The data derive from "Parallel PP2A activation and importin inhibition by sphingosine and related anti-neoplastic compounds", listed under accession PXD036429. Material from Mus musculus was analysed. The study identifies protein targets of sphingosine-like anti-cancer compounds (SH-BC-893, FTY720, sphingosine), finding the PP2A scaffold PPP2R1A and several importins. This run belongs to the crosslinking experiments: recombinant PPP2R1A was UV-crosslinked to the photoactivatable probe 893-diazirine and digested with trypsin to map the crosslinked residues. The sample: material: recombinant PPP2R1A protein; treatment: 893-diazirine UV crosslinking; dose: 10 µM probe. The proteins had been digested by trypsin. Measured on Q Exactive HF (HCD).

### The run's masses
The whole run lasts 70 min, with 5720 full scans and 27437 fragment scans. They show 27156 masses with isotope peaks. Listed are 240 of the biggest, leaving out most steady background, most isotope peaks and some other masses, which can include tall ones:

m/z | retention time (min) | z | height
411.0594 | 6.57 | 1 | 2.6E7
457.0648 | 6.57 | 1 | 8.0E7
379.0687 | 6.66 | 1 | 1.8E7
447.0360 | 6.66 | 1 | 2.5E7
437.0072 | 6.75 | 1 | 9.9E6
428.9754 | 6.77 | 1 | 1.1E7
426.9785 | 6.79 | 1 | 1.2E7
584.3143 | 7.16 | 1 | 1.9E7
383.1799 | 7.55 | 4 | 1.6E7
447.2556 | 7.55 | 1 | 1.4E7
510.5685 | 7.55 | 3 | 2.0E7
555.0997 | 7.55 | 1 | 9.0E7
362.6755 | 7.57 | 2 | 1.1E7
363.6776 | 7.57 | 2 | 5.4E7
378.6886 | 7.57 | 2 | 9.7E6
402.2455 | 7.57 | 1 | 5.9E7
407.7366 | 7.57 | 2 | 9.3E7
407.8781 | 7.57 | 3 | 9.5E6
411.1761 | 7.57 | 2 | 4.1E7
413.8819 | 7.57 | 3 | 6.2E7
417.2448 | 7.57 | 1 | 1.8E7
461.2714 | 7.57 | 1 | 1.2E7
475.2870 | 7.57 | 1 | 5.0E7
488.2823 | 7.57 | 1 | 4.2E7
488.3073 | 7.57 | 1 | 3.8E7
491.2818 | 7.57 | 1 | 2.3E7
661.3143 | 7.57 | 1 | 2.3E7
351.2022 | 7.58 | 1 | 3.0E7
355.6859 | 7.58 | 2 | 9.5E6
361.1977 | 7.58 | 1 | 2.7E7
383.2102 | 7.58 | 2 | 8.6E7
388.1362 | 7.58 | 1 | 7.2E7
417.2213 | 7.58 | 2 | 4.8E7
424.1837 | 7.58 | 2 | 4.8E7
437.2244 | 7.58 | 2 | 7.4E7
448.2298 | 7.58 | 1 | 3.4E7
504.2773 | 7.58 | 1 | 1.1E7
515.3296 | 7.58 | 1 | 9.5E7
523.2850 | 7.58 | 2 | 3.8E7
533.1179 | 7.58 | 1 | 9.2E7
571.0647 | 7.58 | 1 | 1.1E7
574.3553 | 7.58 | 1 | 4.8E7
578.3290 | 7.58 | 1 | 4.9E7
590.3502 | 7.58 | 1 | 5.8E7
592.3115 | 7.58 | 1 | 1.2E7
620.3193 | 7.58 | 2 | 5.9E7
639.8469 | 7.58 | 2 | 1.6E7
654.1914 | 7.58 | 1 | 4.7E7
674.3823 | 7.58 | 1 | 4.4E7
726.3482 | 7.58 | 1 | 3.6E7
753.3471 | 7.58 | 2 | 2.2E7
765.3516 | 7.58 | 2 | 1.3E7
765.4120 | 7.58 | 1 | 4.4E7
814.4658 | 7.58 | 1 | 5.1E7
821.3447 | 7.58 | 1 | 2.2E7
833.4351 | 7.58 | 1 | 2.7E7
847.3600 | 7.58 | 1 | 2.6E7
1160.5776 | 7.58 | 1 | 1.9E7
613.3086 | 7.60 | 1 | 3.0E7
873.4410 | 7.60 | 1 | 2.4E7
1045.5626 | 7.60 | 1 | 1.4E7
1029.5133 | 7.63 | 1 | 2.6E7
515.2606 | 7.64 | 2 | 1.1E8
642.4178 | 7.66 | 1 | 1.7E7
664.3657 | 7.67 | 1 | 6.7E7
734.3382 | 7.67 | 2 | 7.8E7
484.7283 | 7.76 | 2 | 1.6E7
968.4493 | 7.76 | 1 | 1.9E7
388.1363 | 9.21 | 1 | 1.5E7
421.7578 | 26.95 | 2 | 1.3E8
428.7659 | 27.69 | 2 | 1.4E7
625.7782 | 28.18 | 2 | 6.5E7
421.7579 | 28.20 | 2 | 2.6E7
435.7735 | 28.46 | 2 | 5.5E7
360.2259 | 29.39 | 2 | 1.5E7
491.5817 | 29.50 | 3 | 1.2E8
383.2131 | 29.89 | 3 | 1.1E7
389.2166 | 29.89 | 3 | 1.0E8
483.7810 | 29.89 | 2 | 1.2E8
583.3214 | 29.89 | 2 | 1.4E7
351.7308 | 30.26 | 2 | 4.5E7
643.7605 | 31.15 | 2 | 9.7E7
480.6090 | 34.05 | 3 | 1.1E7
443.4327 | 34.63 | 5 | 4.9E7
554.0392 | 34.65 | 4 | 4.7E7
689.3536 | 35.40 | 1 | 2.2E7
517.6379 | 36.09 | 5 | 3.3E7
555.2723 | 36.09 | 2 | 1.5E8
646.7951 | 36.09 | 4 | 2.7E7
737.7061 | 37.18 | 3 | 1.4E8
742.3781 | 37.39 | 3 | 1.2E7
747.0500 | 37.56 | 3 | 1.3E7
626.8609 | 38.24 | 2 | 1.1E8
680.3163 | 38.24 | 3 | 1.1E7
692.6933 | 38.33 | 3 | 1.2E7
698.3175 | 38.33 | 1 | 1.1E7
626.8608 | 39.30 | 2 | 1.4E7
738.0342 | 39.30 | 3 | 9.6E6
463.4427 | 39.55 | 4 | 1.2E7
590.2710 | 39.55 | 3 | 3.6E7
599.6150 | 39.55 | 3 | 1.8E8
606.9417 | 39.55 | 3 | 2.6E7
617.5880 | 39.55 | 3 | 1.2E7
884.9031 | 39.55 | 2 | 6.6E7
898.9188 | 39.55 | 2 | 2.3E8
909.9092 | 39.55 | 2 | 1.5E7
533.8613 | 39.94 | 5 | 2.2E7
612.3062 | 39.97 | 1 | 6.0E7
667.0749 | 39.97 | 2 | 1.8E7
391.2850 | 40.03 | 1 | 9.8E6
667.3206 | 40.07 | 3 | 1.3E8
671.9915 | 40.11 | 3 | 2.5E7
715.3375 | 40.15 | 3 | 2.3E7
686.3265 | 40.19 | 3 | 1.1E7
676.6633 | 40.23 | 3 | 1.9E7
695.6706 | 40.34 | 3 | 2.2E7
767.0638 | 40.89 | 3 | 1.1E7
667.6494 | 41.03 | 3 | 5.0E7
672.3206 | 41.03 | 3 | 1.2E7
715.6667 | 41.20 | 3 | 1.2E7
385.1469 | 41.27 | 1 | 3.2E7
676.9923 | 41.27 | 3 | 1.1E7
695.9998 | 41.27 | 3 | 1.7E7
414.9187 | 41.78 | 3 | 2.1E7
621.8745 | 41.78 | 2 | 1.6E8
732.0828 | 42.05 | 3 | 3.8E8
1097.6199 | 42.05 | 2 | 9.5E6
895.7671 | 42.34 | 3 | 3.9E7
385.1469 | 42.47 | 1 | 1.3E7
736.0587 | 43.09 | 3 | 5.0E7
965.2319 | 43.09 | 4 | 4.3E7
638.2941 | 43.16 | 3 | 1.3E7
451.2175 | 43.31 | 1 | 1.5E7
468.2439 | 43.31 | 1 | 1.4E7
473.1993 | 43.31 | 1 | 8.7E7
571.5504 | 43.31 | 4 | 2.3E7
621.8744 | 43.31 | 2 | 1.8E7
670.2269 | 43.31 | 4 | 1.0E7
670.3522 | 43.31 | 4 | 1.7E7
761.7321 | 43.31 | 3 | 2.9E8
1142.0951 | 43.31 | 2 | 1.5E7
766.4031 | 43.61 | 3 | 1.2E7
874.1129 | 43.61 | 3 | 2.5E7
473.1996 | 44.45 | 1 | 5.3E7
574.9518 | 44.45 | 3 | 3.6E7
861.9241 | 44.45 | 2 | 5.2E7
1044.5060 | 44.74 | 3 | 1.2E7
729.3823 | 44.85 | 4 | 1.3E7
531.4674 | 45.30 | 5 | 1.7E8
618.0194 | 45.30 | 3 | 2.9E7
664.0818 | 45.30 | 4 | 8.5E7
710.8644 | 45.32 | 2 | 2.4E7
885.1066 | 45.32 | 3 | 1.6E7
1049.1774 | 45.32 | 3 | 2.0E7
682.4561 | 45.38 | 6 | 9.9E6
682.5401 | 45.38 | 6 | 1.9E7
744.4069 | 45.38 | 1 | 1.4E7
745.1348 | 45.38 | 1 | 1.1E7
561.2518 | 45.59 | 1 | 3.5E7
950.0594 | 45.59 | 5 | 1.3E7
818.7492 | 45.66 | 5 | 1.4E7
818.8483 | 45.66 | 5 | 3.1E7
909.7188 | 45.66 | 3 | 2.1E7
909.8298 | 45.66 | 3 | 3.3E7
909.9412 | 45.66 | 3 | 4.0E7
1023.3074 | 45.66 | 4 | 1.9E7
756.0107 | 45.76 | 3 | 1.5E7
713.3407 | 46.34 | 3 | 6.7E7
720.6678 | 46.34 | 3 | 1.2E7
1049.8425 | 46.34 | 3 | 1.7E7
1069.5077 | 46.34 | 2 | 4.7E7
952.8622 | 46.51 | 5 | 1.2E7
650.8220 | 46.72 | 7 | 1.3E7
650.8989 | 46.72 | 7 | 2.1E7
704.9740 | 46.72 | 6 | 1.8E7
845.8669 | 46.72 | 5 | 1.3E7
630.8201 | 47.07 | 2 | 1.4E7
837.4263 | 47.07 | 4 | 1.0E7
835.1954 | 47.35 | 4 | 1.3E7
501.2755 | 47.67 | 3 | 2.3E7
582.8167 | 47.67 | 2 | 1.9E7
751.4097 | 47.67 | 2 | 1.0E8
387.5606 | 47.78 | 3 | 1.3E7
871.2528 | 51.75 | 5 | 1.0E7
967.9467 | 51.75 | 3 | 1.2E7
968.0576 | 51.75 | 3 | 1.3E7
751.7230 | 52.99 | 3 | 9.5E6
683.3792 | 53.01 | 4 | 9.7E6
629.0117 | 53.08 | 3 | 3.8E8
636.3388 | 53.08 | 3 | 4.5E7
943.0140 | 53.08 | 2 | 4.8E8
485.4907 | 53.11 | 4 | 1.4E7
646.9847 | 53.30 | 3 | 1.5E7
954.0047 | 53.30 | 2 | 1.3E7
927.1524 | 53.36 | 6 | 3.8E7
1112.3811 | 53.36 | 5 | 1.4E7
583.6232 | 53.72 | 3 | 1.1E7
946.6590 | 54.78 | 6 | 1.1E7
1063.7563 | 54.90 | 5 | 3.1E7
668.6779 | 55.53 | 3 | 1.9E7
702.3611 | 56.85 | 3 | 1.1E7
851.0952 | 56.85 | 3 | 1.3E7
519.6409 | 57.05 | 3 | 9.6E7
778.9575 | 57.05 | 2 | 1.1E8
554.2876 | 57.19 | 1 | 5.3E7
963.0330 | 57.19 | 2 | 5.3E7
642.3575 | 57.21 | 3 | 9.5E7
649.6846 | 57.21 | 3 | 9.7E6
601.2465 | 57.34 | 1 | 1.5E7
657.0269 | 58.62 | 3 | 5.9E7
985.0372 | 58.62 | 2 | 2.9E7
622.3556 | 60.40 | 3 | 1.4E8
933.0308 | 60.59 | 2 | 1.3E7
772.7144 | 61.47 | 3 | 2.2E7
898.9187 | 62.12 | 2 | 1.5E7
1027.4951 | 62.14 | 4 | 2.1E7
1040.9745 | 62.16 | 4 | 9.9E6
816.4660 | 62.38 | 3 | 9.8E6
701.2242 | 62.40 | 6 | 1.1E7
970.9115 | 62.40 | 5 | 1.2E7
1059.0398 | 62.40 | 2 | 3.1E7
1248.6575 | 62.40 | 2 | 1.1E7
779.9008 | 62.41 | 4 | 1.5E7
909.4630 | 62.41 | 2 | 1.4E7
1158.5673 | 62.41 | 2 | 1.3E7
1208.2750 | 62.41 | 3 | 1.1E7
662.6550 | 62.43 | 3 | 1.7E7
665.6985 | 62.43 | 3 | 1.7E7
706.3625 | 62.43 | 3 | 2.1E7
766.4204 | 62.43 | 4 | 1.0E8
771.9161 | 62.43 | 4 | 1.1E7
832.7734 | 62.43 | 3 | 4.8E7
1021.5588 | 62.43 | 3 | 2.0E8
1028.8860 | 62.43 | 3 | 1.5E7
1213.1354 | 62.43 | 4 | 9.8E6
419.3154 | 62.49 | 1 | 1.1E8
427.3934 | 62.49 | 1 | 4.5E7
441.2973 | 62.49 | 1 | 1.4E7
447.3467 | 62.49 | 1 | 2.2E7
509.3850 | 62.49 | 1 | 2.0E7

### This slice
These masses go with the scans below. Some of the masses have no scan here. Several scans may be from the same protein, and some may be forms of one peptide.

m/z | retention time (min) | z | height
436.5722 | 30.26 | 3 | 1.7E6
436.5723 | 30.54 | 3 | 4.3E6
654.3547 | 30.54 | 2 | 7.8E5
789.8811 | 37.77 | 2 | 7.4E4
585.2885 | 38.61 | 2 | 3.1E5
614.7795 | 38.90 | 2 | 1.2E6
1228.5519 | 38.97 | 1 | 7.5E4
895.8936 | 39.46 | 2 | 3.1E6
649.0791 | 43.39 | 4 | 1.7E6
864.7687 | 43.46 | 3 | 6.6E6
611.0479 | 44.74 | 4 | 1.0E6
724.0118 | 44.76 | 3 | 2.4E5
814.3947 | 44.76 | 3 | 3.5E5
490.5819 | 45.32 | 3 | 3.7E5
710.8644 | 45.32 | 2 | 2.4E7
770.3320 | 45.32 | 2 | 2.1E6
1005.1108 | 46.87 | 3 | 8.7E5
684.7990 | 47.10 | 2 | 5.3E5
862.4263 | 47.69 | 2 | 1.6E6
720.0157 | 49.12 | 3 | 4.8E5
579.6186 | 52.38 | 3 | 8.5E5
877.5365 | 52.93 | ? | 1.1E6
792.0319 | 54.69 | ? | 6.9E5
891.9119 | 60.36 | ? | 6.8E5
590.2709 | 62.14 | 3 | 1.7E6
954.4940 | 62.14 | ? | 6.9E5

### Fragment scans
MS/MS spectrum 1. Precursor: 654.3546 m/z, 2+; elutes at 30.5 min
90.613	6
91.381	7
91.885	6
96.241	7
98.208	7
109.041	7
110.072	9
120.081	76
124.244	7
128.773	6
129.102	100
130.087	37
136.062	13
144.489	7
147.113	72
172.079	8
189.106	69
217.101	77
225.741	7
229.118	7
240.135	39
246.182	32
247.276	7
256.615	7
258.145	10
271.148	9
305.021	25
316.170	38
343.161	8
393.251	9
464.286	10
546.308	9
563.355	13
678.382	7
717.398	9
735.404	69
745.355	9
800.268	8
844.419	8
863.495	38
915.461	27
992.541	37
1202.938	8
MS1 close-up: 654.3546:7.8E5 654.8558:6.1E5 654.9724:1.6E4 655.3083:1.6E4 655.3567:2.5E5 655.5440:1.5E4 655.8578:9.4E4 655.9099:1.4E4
Shortlist: {"CLVEKGDVAFVK": "99%"}
Fragment ions:
147.113  y1
246.182  y2
393.251  y3
464.286  y4
563.355  y5
678.382  y6
735.404  y7
863.495  y8
992.541  y9
546.308  y10++
217.101  b2
316.170  b3
745.355  b7
844.419  b8
915.461  b9
129.102  y1-H2O
130.087  y1-NH3
717.398  y7-H2O
189.106  a2
229.118  int. VE
240.135  int. EK-H2O
258.145  int. EK
343.161  int. GDVA
120.081  imm F

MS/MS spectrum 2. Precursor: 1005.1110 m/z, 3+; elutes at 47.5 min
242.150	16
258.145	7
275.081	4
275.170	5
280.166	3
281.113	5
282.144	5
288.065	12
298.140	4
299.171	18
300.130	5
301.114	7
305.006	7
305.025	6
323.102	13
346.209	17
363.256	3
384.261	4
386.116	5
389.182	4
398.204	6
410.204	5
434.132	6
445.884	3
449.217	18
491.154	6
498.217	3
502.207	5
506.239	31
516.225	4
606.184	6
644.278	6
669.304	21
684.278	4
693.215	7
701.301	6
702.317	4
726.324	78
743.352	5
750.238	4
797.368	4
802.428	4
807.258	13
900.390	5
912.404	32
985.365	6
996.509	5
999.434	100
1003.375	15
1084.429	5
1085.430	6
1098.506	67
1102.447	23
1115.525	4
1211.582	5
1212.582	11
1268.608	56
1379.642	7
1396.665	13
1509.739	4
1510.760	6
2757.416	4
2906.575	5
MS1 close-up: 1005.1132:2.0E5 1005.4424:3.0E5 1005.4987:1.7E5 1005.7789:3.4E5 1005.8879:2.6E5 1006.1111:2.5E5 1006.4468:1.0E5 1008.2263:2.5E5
Shortlist: {"DSCQGDSGGPVVCNGQLQGIVSWGYGCAQK": "99%"}
From: Trypsin (P00761, Sus scrofa), a common contaminant
Fragment ions:
275.170  y2
346.209  y3
449.217  y4
506.239  y5
669.304  y6
726.324  y7
912.404  y8
999.434  y9
1098.506  y10
1211.582  y11
1268.608  y12
1396.665  y13
1509.739  y14
434.132  b4
491.154  b5
606.184  b6
693.215  b7
750.238  b8
807.258  b9
1003.375  b11
1102.447  b12
258.145  y2-NH3
1379.642  y13-NH3
288.065  b3-H2O
985.365  b11-H2O
1084.429  b12-H2O
1085.430  b12-NH3
242.150  int. QL
275.081  int. CNG
299.171  int. GQL
300.130  int. NGQ
301.114  int. QGD

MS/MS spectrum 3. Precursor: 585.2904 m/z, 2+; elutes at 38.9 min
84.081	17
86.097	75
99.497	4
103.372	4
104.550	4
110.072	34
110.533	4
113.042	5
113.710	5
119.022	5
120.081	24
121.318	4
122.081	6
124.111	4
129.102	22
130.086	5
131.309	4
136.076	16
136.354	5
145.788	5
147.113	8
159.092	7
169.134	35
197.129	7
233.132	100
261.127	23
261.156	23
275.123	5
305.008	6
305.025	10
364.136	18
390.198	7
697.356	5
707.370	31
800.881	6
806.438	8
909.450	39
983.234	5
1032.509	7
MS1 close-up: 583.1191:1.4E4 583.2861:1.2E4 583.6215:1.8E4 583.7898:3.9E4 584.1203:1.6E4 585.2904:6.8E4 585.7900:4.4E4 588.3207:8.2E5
Shortlist: {"M[Oxidation]ICVGFLEGGK": "99%"}
From: Trypsin (P00761, Sus scrofa) (or a close relative), a common contaminant
Fragment ions:
147.113  y1
261.156  y3
390.198  y4
707.370  y7
806.438  y8
909.450  y9
261.127  b2
364.136  b3
129.102  y1-H2O
130.086  y1-NH3
197.129  b2-CH4SO
233.132  a2
84.081  imm K-NH3
86.097  imm L/I
120.081  imm F

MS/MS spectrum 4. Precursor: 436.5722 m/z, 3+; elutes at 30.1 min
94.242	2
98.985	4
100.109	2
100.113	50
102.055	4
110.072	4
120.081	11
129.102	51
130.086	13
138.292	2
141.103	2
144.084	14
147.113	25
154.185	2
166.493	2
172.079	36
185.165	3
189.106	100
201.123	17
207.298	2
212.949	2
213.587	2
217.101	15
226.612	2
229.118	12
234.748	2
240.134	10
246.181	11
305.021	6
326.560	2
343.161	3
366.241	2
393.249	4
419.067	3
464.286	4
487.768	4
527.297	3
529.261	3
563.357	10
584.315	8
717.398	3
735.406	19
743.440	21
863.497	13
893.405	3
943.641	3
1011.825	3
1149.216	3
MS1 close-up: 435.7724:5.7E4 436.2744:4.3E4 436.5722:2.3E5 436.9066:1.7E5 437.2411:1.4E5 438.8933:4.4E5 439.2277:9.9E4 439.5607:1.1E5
Same neutral mass as scan 1, in a different charge state and at about the same time. Recurring here: that scan's b2, y1, y2, y3, y4, y5, y7 and y8.
Shortlist: {"CLVEKGDVAFVK": "99%"}
Fragment ions:
147.113  y1
246.181  y2
393.249  y3
464.286  y4
563.357  y5
735.406  y7
863.497  y8
217.101  b2
129.102  y1-H2O
130.086  y1-NH3
717.398  y7-H2O
487.768  y9-H2O++
189.106  a2
201.123  int. VE-CO
229.118  int. VE
343.161  int. GDVA
102.055  imm E
120.081  imm F

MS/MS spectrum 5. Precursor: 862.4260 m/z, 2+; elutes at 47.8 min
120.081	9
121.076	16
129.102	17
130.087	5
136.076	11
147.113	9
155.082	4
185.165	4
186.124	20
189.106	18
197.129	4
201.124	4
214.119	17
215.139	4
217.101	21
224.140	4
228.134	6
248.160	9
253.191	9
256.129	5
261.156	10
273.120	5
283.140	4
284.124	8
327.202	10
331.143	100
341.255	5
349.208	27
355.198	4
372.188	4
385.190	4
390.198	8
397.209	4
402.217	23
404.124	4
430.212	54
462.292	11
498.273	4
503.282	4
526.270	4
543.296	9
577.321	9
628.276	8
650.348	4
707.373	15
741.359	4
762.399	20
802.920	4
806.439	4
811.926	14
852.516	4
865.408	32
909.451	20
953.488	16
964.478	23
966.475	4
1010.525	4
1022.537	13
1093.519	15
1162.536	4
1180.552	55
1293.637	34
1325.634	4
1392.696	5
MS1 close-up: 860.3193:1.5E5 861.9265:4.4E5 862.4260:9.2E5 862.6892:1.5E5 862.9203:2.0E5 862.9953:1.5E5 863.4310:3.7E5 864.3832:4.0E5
Against scan 3, this peptide measures about 554.27 Da heavier. Recurring here: that scan's y1, y3, y4, y7, y8 and y9.
Shortlist: {"GQITGNMICVGFLEGGK": "90%"}
From: Trypsin (P00761, Sus scrofa), a common contaminant
Fragment ions:
147.113  y1
261.156  y3
390.198  y4
503.282  y5
650.348  y6
707.373  y7
806.439  y8
909.451  y9
1022.537  y10
129.102  y1-H2O
130.087  y1-NH3
186.124  y2-H2O
372.188  y4-H2O
120.081  imm F

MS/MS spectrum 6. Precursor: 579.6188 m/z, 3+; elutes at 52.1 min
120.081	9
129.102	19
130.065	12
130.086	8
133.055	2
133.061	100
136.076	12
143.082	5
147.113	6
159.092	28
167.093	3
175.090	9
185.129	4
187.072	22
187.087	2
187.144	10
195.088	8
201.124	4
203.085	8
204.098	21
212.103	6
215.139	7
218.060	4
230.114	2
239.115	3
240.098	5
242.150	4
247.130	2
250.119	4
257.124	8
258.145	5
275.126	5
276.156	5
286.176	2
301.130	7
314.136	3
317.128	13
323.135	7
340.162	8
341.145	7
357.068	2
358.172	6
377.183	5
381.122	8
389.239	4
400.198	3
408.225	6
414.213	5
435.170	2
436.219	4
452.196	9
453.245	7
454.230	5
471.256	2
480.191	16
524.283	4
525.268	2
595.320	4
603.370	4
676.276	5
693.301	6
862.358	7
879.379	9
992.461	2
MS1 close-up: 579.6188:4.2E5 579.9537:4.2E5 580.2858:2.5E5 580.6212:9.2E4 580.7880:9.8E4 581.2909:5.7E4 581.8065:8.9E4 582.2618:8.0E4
Shortlist: {"VCNYVNWIQQTIAAN": "99%"}
From: Trypsin (P00761, Sus scrofa), a common contaminant
Fragment ions:
133.061  y1
204.098  y2
203.085  b2
317.128  b3
480.191  b4
693.301  b6
879.379  b7
992.461  b8
187.072  y2-NH3
257.124  y3-H2O
471.256  y5-H2O
676.276  b6-NH3
862.358  b7-NH3
175.090  a2
452.196  a4
143.082  int. AA
185.129  int. IA
187.144  int. TI-CO
212.103  int. QT-H2O
215.139  int. TI
218.060  int. CN
230.114  int. QT
242.150  int. IQ
286.176  int. TIA
301.130  int. NW
340.162  int. QQT-H2O
358.172  int. QQT
377.183  int. NYV
381.122  int. CNY
400.198  int. VNW
414.213  int. NWI
136.076  imm Y
159.092  imm W

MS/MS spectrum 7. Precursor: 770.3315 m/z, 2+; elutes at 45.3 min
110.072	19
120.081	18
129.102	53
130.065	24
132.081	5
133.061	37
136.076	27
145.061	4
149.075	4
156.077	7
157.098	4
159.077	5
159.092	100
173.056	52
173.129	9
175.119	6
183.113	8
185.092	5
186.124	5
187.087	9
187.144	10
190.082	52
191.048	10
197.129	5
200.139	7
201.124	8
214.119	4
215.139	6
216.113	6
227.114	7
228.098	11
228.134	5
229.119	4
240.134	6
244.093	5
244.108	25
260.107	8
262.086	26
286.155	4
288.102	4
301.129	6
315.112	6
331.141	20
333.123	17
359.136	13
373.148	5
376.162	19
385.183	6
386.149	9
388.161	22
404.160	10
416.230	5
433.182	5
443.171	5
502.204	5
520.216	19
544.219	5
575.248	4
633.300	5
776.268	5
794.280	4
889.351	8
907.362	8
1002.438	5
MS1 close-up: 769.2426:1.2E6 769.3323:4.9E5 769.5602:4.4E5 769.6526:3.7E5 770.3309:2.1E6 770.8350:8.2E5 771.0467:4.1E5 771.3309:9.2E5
Shortlist: {"SCAAAGTECLISGWGN": "99%"}
From: Trypsin (P00761, Sus scrofa), a common contaminant
Fragment ions:
133.061  y1
190.082  y2
376.162  y3
433.182  y4
520.216  y5
633.300  y6
191.048  b2
262.086  b3
333.123  b4
404.160  b5
794.280  b9
907.362  b10
173.056  y2-NH3
359.136  y3-NH3
502.204  y5-H2O
315.112  b4-H2O
386.149  b5-H2O
443.171  b6-H2O
544.219  b7-H2O
776.268  b9-H2O
889.351  b10-H2O
1002.438  b11-H2O
145.061  int. SG
159.077  int. GT
173.129  int. IS-CO
183.113  int. IS-H2O
201.124  int. IS
214.119  int. AAA
216.113  int. GW-CO
244.108  int. GW
301.129  int. GWG
331.141  int. SGW
388.161  int. SGWG
159.092  imm W

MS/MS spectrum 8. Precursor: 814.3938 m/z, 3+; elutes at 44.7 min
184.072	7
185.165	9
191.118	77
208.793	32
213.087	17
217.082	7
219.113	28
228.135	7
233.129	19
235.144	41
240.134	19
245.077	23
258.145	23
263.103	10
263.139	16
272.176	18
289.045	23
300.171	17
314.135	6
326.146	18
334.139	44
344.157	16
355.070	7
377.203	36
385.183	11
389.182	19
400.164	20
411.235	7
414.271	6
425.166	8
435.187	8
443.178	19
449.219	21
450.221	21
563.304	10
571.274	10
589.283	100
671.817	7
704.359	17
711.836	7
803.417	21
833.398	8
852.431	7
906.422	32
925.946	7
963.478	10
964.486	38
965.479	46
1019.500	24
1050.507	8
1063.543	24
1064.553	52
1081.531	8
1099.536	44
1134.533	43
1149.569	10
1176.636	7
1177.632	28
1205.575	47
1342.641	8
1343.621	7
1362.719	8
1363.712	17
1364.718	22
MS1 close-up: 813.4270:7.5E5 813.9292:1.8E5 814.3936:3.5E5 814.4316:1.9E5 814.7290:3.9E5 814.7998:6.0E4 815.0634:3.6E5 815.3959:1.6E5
Shortlist: {"AFDEKLFTFHADICTLPDTEK": "99%"}
From: Albumin (ALB, P02769, Bos taurus), a common contaminant
Fragment ions:
377.203  y3
589.283  y5
803.417  y7
906.422  y8
1019.500  y9
1134.533  y10
1205.575  y11
1342.641  y12
671.817  y12++
925.946  y16++
219.113  b2
334.139  b3
704.359  b6
1099.536  b9
711.836  b12++
258.145  y2-H2O
571.274  y5-H2O
1081.531  b9-H2O
191.118  a2
213.087  int. PD
217.082  int. DT
245.077  int. DE
263.103  int. FD
314.135  int. PDT
443.178  int. PDTE

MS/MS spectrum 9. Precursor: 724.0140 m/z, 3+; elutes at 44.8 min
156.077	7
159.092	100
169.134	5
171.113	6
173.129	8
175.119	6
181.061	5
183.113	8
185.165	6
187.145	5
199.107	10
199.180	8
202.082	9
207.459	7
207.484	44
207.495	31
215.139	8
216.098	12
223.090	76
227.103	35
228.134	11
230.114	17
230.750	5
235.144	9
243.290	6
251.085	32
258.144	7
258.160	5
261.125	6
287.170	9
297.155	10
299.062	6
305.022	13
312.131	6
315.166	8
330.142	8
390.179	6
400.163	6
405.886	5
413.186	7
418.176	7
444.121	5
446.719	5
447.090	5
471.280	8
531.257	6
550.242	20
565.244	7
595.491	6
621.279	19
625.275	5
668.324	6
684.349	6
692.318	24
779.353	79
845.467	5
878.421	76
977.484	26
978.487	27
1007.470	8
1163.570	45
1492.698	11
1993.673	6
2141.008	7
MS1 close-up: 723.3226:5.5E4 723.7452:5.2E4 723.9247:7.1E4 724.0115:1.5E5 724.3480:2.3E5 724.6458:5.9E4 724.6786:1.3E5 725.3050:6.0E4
Shortlist: {"FCGGSLINSQWVVSAAHCYK": "99%"}
From: Trypsin (P00761, Sus scrofa), a common contaminant
Fragment ions:
413.186  y3
550.242  y4
621.279  y5
692.318  y6
779.353  y7
390.179  y7++
878.421  y8
977.484  y9
1163.570  y10
1492.698  y13
251.085  b2
565.244  b6
1007.470  b10
223.090  a2
202.082  int. NS
216.098  int. SQ
228.134  int. IN
230.114  int. SAA
258.144  int. GSL
297.155  int. INS-H2O
312.131  int. NSQ-H2O
315.166  int. INS
330.142  int. NSQ
159.092  imm W
978.487  y9 M+1

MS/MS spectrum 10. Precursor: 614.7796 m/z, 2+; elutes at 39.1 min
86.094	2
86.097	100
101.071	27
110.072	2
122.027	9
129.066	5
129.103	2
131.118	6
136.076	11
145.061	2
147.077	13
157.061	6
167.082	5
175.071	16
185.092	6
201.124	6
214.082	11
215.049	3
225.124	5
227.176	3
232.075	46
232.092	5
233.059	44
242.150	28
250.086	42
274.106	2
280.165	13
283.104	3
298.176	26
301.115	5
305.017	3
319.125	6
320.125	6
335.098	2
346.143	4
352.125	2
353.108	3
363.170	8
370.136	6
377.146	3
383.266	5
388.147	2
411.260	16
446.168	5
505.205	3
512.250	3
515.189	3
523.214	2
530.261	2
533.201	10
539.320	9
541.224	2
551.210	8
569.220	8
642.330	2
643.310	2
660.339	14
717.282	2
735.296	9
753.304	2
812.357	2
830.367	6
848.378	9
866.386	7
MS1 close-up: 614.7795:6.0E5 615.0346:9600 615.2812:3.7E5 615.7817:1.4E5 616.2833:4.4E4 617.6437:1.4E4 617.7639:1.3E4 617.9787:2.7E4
Shortlist: {"SSGSSYPSLLQC": "99%"}
From: Trypsin (P00761, Sus scrofa), a common contaminant
Fragment ions:
122.027  y1
250.086  y2
363.170  y3
660.339  y6
175.071  b2
232.092  b3
319.125  b4
569.220  b6
753.304  b8
866.386  b9
232.075  y2-H2O
233.059  y2-NH3
346.143  y3-NH3
642.330  y6-H2O
643.310  y6-NH3
157.061  b2-H2O
214.082  b3-H2O
301.115  b4-H2O
388.147  b5-H2O
551.210  b6-H2O
735.296  b8-H2O
848.378  b9-H2O
147.077  a2
541.224  a6
145.061  int. SG
167.082  int. PS-H2O
185.092  int. PS
201.124  int. SL
227.176  int. LL
242.150  int. LQ
280.165  int. PSL-H2O
298.176  int. PSL
411.260  int. PSLL
539.320  int. PSLLQ
86.097  imm L/I
101.071  imm Q
136.076  imm Y

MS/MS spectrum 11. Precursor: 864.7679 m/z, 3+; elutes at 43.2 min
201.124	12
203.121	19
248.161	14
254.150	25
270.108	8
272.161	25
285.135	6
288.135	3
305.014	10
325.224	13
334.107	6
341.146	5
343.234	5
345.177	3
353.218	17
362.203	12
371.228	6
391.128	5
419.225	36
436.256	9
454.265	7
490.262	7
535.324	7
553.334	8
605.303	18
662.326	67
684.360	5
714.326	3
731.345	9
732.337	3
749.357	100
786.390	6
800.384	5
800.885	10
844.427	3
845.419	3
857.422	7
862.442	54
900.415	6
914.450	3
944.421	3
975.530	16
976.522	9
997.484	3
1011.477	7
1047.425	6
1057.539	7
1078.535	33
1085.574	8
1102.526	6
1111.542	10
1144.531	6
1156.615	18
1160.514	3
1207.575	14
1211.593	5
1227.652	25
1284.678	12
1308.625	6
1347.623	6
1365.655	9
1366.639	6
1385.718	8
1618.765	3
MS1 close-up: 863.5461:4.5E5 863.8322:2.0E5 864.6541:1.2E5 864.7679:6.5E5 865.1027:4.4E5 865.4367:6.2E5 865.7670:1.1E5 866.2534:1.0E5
Shortlist: {"VATVSLPRSCAAAGTECLISGWGNTK": "99%"}
From: Trypsin (P00761, Sus scrofa), a common contaminant
Fragment ions:
248.161  y2
362.203  y3
419.225  y4
605.303  y5
662.326  y6
749.357  y7
862.442  y8
975.530  y9
1078.535  y10
1207.575  y11
1308.625  y12
1365.655  y13
1011.477  y20++
1111.542  y22++
1211.593  y24++
272.161  b3
371.228  b4
1085.574  b11
1156.615  b12
1227.652  b13
1284.678  b14
1385.718  b15
345.177  y3-NH3
731.345  y7-H2O
732.337  y7-NH3
844.427  y8-H2O
845.419  y8-NH3
1102.526  y22-H2O++
254.150  b3-H2O
353.218  b4-H2O
553.334  b6-H2O
684.360  b15-H2O++
800.384  b17-H2O++
857.422  b18-NH3++
343.234  a4
201.124  int. TV
334.107  int. TEC
391.128  int. GTEC
800.885  b17-H2O++ M+1

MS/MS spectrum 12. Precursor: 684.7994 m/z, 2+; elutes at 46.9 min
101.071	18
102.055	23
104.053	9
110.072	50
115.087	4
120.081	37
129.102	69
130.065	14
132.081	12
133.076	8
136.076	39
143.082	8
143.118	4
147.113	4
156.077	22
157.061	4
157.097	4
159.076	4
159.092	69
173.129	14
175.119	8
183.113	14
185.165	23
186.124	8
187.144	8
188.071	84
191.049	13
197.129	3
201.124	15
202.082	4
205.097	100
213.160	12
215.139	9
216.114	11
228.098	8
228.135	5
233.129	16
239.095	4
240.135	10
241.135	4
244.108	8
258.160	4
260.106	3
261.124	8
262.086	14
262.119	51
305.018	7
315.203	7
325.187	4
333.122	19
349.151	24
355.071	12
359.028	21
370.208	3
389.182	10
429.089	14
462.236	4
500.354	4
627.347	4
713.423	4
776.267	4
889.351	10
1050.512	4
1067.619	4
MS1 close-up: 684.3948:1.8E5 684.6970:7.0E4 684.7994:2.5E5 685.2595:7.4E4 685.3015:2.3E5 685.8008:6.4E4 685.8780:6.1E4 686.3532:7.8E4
Relative to scan 7, this peptide measures about 171.06 Da lighter. Shared peaks include scan 7's b2, b3 and b4. Shifted by that mass: that scan's y3 to 205.097 (y1 here), y4 to 262.119 (y2 here), y5 to 349.151 (y3 here), y6 to 462.236 (y4 here).
Shortlist: {"SCAAAGTECLISGW": "99%"}
From: Trypsin (P00761, Sus scrofa), a common contaminant
Fragment ions:
205.097  y1
262.119  y2
349.151  y3
462.236  y4
191.049  b2
262.086  b3
333.122  b4
244.108  y2-H2O
776.267  b9-H2O
889.351  b10-H2O
102.055  imm E
159.092  imm W

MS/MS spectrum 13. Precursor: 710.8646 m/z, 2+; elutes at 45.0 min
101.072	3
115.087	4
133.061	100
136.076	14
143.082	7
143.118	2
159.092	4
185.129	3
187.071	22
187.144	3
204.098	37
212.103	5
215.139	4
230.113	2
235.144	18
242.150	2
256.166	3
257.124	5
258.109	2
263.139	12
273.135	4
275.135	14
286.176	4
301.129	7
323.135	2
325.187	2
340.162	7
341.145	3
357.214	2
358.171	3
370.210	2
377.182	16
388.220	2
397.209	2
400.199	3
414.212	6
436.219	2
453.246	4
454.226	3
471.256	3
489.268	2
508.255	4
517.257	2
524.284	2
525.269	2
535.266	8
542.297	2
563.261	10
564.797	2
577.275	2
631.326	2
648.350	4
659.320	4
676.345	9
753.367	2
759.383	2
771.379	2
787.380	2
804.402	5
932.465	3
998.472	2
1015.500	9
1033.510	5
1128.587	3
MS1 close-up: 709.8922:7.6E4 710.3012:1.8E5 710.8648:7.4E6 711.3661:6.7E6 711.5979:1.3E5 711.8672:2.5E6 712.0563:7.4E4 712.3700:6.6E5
Compared with scan 6, the neutral mass is about 316.12 Da lighter. Shared peaks include scan 6's y1 and y2. Shifted by that mass: that scan's b6 to 377.182 (b3 here), b7 to 563.261 (b4 here), b8 to 676.345 (b5 here).
Shortlist: {"YVNWIQQTIAAN": "99%"}
From: Trypsin (P00761, Sus scrofa), a common contaminant
Fragment ions:
133.061  y1
204.098  y2
275.135  y3
388.220  y4
489.268  y5
263.139  b2
377.182  b3
563.261  b4
676.345  b5
804.402  b6
932.465  b7
1033.510  b8
187.071  y2-NH3
257.124  y3-H2O
258.109  y3-NH3
370.210  y4-H2O
471.256  y5-H2O
659.320  b5-NH3
787.380  b6-NH3
1015.500  b8-H2O
1128.587  b9-H2O
235.144  a2
535.266  a4
648.350  a5
115.087  int. AA-CO
143.082  int. AA
185.129  int. IA
187.144  int. TI-CO
212.103  int. QT-H2O
215.139  int. TI
230.113  int. QT
242.150  int. IQ
256.166  int. IAA
273.135  int. NW-CO
286.176  int. TIA
301.129  int. NW
340.162  int. QQT-H2O
357.214  int. TIAA
358.171  int. QQT
400.199  int. VNW
414.212  int. NWI
101.072  imm Q
136.076  imm Y
159.092  imm W

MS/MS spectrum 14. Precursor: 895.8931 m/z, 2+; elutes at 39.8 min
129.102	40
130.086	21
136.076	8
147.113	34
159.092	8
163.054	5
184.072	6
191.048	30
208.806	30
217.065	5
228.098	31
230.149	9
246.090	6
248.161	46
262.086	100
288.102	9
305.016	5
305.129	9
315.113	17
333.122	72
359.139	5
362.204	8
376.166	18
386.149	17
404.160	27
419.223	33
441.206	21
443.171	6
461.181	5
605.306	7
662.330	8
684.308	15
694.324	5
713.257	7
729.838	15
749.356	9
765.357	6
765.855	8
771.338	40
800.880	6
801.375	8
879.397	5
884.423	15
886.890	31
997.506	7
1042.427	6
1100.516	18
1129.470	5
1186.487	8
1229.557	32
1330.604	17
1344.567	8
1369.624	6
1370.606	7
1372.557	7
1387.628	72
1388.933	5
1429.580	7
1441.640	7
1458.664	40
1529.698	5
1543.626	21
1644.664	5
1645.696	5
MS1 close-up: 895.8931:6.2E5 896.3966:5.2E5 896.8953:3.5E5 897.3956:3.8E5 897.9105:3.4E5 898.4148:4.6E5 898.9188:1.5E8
Shortlist: no reliable match

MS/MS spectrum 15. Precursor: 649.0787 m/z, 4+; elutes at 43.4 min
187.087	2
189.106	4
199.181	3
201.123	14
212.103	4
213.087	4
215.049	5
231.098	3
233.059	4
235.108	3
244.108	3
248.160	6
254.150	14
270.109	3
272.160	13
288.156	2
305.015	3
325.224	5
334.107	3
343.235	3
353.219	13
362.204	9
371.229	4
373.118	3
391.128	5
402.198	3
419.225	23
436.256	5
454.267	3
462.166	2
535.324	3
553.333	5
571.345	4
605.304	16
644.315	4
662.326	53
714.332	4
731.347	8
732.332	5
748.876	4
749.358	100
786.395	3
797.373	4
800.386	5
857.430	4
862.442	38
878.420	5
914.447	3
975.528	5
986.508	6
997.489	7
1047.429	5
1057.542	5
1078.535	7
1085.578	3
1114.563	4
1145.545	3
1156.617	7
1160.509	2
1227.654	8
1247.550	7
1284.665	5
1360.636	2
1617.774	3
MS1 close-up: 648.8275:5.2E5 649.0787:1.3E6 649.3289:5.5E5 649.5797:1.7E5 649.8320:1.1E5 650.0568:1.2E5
Shortlist: {"VATVSLPRSCAAAGTECLISGWGNTK via the M+1 peak": "99%"}
From: Trypsin (P00761, Sus scrofa), a common contaminant
Fragment ions:
248.160  y2
362.204  y3
419.225  y4
605.304  y5
662.326  y6
749.358  y7
862.442  y8
975.528  y9
1078.535  y10
272.160  b3
371.229  b4
571.345  b6
1085.578  b11
1156.617  b12
1227.654  b13
1284.665  b14
1617.774  b17
402.198  y4-NH3
731.347  y7-H2O
732.332  y7-NH3
254.150  b3-H2O
353.219  b4-H2O
553.333  b6-H2O
748.876  b16-H2O++
800.386  b17-H2O++
343.235  a4
201.123  int. TV
213.087  int. TE-H2O
215.049  int. EC-H2O
231.098  int. TE
233.059  int. EC
244.108  int. GW
288.156  int. TVS
334.107  int. TEC
391.128  int. GTEC

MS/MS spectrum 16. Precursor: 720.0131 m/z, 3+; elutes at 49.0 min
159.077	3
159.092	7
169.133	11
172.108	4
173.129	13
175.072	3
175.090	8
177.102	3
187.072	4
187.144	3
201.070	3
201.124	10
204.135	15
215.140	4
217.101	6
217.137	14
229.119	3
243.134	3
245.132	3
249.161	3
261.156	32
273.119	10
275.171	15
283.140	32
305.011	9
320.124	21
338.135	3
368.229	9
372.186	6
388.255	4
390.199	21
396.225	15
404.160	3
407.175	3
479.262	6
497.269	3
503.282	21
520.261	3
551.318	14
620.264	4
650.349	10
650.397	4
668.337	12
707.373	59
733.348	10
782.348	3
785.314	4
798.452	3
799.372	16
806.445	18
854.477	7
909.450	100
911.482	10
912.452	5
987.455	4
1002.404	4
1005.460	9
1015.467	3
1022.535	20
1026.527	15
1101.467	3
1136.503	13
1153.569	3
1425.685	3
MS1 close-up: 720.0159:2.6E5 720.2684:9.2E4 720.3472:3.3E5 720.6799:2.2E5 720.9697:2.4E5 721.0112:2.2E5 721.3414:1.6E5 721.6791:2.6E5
Relative to scan 5, the neutral mass is about 434.18 Da heavier. Recurring here: scan 5's y3, y4, y5, y6, y7, y8, y9 and y10.
Shortlist: {"SSYPGQITGNMICVGFLEGGK": "99%"}
From: Trypsin (P00761, Sus scrofa), a common contaminant
Fragment ions:
204.135  y2
261.156  y3
390.199  y4
503.282  y5
650.349  y6
707.373  y7
806.445  y8
909.450  y9
1022.535  y10
1153.569  y11
1425.685  y14
175.072  b2
338.135  b3
620.264  b6
733.348  b7
1005.460  b10
1136.503  b11
372.186  y4-H2O
320.124  b3-H2O
987.455  b10-H2O
159.077  int. TG
187.072  int. EG
187.144  int. IT-CO
215.140  int. IT
217.101  int. IC
243.134  int. LE
273.119  int. TGN
283.140  int. PGQ
396.225  int. PGQI
404.160  int. TGNM
407.175  int. CVGF
497.269  int. PGQIT
Probable co-eluting peptide: IMNGEADAMSLDGGFVYIAGK [z=3] - b2 245.132, y3 275.171, y4 388.255, y5 551.318, y8 854.477, y10 1026.527

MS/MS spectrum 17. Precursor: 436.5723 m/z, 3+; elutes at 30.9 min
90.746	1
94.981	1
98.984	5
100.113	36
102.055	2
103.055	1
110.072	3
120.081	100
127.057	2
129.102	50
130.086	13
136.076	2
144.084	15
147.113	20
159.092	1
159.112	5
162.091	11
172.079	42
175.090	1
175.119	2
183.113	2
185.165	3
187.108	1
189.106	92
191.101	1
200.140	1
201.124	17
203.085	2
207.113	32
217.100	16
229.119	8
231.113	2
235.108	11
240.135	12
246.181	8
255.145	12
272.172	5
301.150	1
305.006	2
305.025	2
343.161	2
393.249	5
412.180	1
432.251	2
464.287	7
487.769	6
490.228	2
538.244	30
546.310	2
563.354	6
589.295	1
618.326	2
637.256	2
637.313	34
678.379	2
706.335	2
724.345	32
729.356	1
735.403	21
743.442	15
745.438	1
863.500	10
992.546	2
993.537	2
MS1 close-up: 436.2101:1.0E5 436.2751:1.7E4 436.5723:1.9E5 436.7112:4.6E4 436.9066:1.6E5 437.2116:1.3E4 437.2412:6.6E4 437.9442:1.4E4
Same precursor as scan 4. Shared peaks include that scan's b2, y1, y2, y3, y4, y5, y7 and y8.
Shortlist: {"CLVEKGDVAFVK": "99%"}
Fragment ions:
147.113  y1
246.181  y2
393.249  y3
464.287  y4
563.354  y5
678.379  y6
735.403  y7
863.500  y8
432.251  y8++
992.546  y9
546.310  y10++
217.100  b2
129.102  y1-H2O
130.086  y1-NH3
487.769  y9-H2O++
189.106  a2
201.124  int. VE-CO
229.119  int. VE
301.150  int. KGD
343.161  int. GDVA
102.055  imm E
120.081  imm F

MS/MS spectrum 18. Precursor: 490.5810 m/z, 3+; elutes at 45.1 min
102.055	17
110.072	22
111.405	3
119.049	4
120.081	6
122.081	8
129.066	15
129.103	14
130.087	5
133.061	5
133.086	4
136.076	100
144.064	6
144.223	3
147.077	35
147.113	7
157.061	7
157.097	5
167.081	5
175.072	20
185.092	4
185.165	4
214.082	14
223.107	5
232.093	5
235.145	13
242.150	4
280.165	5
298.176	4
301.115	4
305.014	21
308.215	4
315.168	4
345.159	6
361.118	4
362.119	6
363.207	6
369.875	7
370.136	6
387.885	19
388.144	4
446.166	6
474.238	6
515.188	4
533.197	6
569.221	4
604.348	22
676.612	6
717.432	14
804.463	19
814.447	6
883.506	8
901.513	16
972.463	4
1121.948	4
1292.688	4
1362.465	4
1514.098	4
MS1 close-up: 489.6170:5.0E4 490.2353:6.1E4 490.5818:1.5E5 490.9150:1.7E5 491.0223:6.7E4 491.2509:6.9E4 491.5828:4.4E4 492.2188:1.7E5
Against scan 10, the neutral mass is about 241.18 Da heavier. The peaks in common include scan 10's b2, b3 and b6. Moved by the same mass: that scan's y1 to 363.207 (y3 here), y3 to 604.348 (y5 here), y6 to 901.513 (y8 here).
Shortlist: {"SSGSSYPSLLQCLK": "99%"}
From: Trypsin (P00761, Sus scrofa), a common contaminant
Fragment ions:
147.113  y1
363.207  y3
604.348  y5
717.432  y6
804.463  y7
901.513  y8
175.072  b2
232.093  b3
569.221  b6
129.103  y1-H2O
130.087  y1-NH3
474.238  y4-NH3
883.506  y8-H2O
157.061  b2-H2O
214.082  b3-H2O
301.115  b4-H2O
388.144  b5-H2O
147.077  a2
157.097  int. PS-CO
167.081  int. PS-H2O
185.092  int. PS
242.150  int. LQ
280.165  int. PSL-H2O
298.176  int. PSL
345.159  int. LQC
136.076  imm Y

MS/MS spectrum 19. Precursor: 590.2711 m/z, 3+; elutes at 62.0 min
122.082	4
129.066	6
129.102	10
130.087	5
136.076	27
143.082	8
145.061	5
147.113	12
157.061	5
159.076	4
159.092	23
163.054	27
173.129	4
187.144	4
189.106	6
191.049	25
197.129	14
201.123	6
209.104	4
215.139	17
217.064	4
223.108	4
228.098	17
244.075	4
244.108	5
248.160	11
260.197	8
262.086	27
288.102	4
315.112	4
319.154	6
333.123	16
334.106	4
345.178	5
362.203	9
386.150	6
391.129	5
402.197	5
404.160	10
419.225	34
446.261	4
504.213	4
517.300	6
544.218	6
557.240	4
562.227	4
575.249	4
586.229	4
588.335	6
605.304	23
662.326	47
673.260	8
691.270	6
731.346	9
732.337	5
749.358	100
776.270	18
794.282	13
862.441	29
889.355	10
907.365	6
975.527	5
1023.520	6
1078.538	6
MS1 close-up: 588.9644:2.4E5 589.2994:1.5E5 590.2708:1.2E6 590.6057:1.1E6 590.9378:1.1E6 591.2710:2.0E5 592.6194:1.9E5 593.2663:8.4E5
Compared with scan 7, the neutral mass is about 229.14 Da heavier. The peaks in common include that scan's b2, b3, b4, b5, b9 and b10. Moved by the same mass: scan 7's y1 to 362.203 (y3 here), y2 to 419.225 (y4 here), y3 to 605.304 (y5 here), y4 to 662.326 (y6 here), y5 to 749.358 (y7 here).
Shortlist: {"SCAAAGTECLISGWGNTK": "99%"}
From: Trypsin (P00761, Sus scrofa), a common contaminant
Fragment ions:
147.113  y1
248.160  y2
362.203  y3
419.225  y4
605.304  y5
662.326  y6
749.358  y7
862.441  y8
975.527  y9
1078.538  y10
191.049  b2
262.086  b3
333.123  b4
404.160  b5
562.227  b7
691.270  b8
794.282  b9
907.365  b10
129.102  y1-H2O
130.087  y1-NH3
345.178  y3-NH3
402.197  y4-NH3
731.346  y7-H2O
732.337  y7-NH3
244.075  b3-H2O
315.112  b4-H2O
386.150  b5-H2O
544.218  b7-H2O
673.260  b8-H2O
776.270  b9-H2O
889.355  b10-H2O
163.054  a2
129.066  int. AG
143.082  int. AA
145.061  int. SG
159.076  int. GT
173.129  int. IS-CO
201.123  int. IS
244.108  int. GW
334.106  int. TEC
391.129  int. GTEC
159.092  imm W

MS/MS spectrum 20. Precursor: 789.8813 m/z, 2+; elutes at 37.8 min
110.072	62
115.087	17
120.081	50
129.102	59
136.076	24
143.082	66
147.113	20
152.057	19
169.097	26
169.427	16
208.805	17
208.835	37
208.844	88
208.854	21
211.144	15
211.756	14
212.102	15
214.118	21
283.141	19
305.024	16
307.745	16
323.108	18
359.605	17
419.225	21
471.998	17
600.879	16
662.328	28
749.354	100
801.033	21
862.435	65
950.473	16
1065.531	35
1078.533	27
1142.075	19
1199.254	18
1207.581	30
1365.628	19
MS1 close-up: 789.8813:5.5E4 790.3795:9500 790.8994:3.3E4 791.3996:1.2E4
Compared with scan 19, the neutral mass is about 190.04 Da lighter. The peaks in common include that scan's y1, y4, y6, y7, y8 and y10. Moved by the same mass: scan 19's b4 to 143.082 (b2 here), b5 to 214.118 (b3 here).
Shortlist: {"AAAGTECLISGWGNTK": "99%"}
From: Trypsin (P00761, Sus scrofa), a common contaminant
Fragment ions:
147.113  y1
419.225  y4
662.328  y6
749.354  y7
862.435  y8
1078.533  y10
1207.581  y11
1365.628  y13
143.082  b2
214.118  b3
129.102  y1-H2O
115.087  a2

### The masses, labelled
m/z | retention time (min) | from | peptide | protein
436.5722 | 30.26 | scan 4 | CLVEKGDVAFVK | -
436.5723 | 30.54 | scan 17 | CLVEKGDVAFVK | -
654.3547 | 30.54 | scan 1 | CLVEKGDVAFVK | -
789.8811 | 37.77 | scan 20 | AAAGTECLISGWGNTK | Trypsin (P00761) of Sus scrofa, a contaminant
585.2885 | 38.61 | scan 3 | M[Oxidation]ICVGFLEGGK | Trypsin (P00761) of Sus scrofa (or a close relative), a contaminant
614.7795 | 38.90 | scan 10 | SSGSSYPSLLQC | Trypsin (P00761) of Sus scrofa, a contaminant
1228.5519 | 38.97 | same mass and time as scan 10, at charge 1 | SSGSSYPSLLQC | Trypsin (P00761) of Sus scrofa, a contaminant
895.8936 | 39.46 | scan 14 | no label | -
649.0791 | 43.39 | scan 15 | VATVSLPRSCAAAGTECLISGWGNTK via the M+1 peak | Trypsin (P00761) of Sus scrofa, a contaminant
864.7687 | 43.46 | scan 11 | VATVSLPRSCAAAGTECLISGWGNTK | Trypsin (P00761) of Sus scrofa, a contaminant
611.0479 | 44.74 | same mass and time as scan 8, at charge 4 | AFDEKLFTFHADICTLPDTEK | ALB of Bos taurus, a contaminant
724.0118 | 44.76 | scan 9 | FCGGSLINSQWVVSAAHCYK | Trypsin (P00761) of Sus scrofa, a contaminant
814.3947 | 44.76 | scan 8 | AFDEKLFTFHADICTLPDTEK | ALB of Bos taurus, a contaminant
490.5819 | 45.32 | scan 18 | SSGSSYPSLLQCLK | Trypsin (P00761) of Sus scrofa, a contaminant
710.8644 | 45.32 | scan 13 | YVNWIQQTIAAN | Trypsin (P00761) of Sus scrofa, a contaminant
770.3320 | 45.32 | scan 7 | SCAAAGTECLISGWGN | Trypsin (P00761) of Sus scrofa, a contaminant
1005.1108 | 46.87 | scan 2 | DSCQGDSGGPVVCNGQLQGIVSWGYGCAQK | Trypsin (P00761) of Sus scrofa, a contaminant
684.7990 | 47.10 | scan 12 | SCAAAGTECLISGW | Trypsin (P00761) of Sus scrofa, a contaminant
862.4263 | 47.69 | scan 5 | GQITGNMICVGFLEGGK | Trypsin (P00761) of Sus scrofa, a contaminant
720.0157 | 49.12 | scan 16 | SSYPGQITGNMICVGFLEGGK | Trypsin (P00761) of Sus scrofa, a contaminant
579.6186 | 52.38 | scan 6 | VCNYVNWIQQTIAAN | Trypsin (P00761) of Sus scrofa, a contaminant
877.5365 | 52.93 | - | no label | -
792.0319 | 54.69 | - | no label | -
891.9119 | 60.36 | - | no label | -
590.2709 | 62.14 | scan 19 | SCAAAGTECLISGWGNTK | Trypsin (P00761) of Sus scrofa, a contaminant
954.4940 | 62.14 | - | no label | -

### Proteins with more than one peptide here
- Scans 2, 3, 5, 6, 7, 9, 10, 11, 12, 13, 15, 16, 18, 19 and 20: 14 peptides of Trypsin (P00761, Sus scrofa), a common contaminant. These scans cover residues 32-51, 108-147, 158-208 and 217-231 of its 231 residues. 1 of the peptides could also come from a close relative.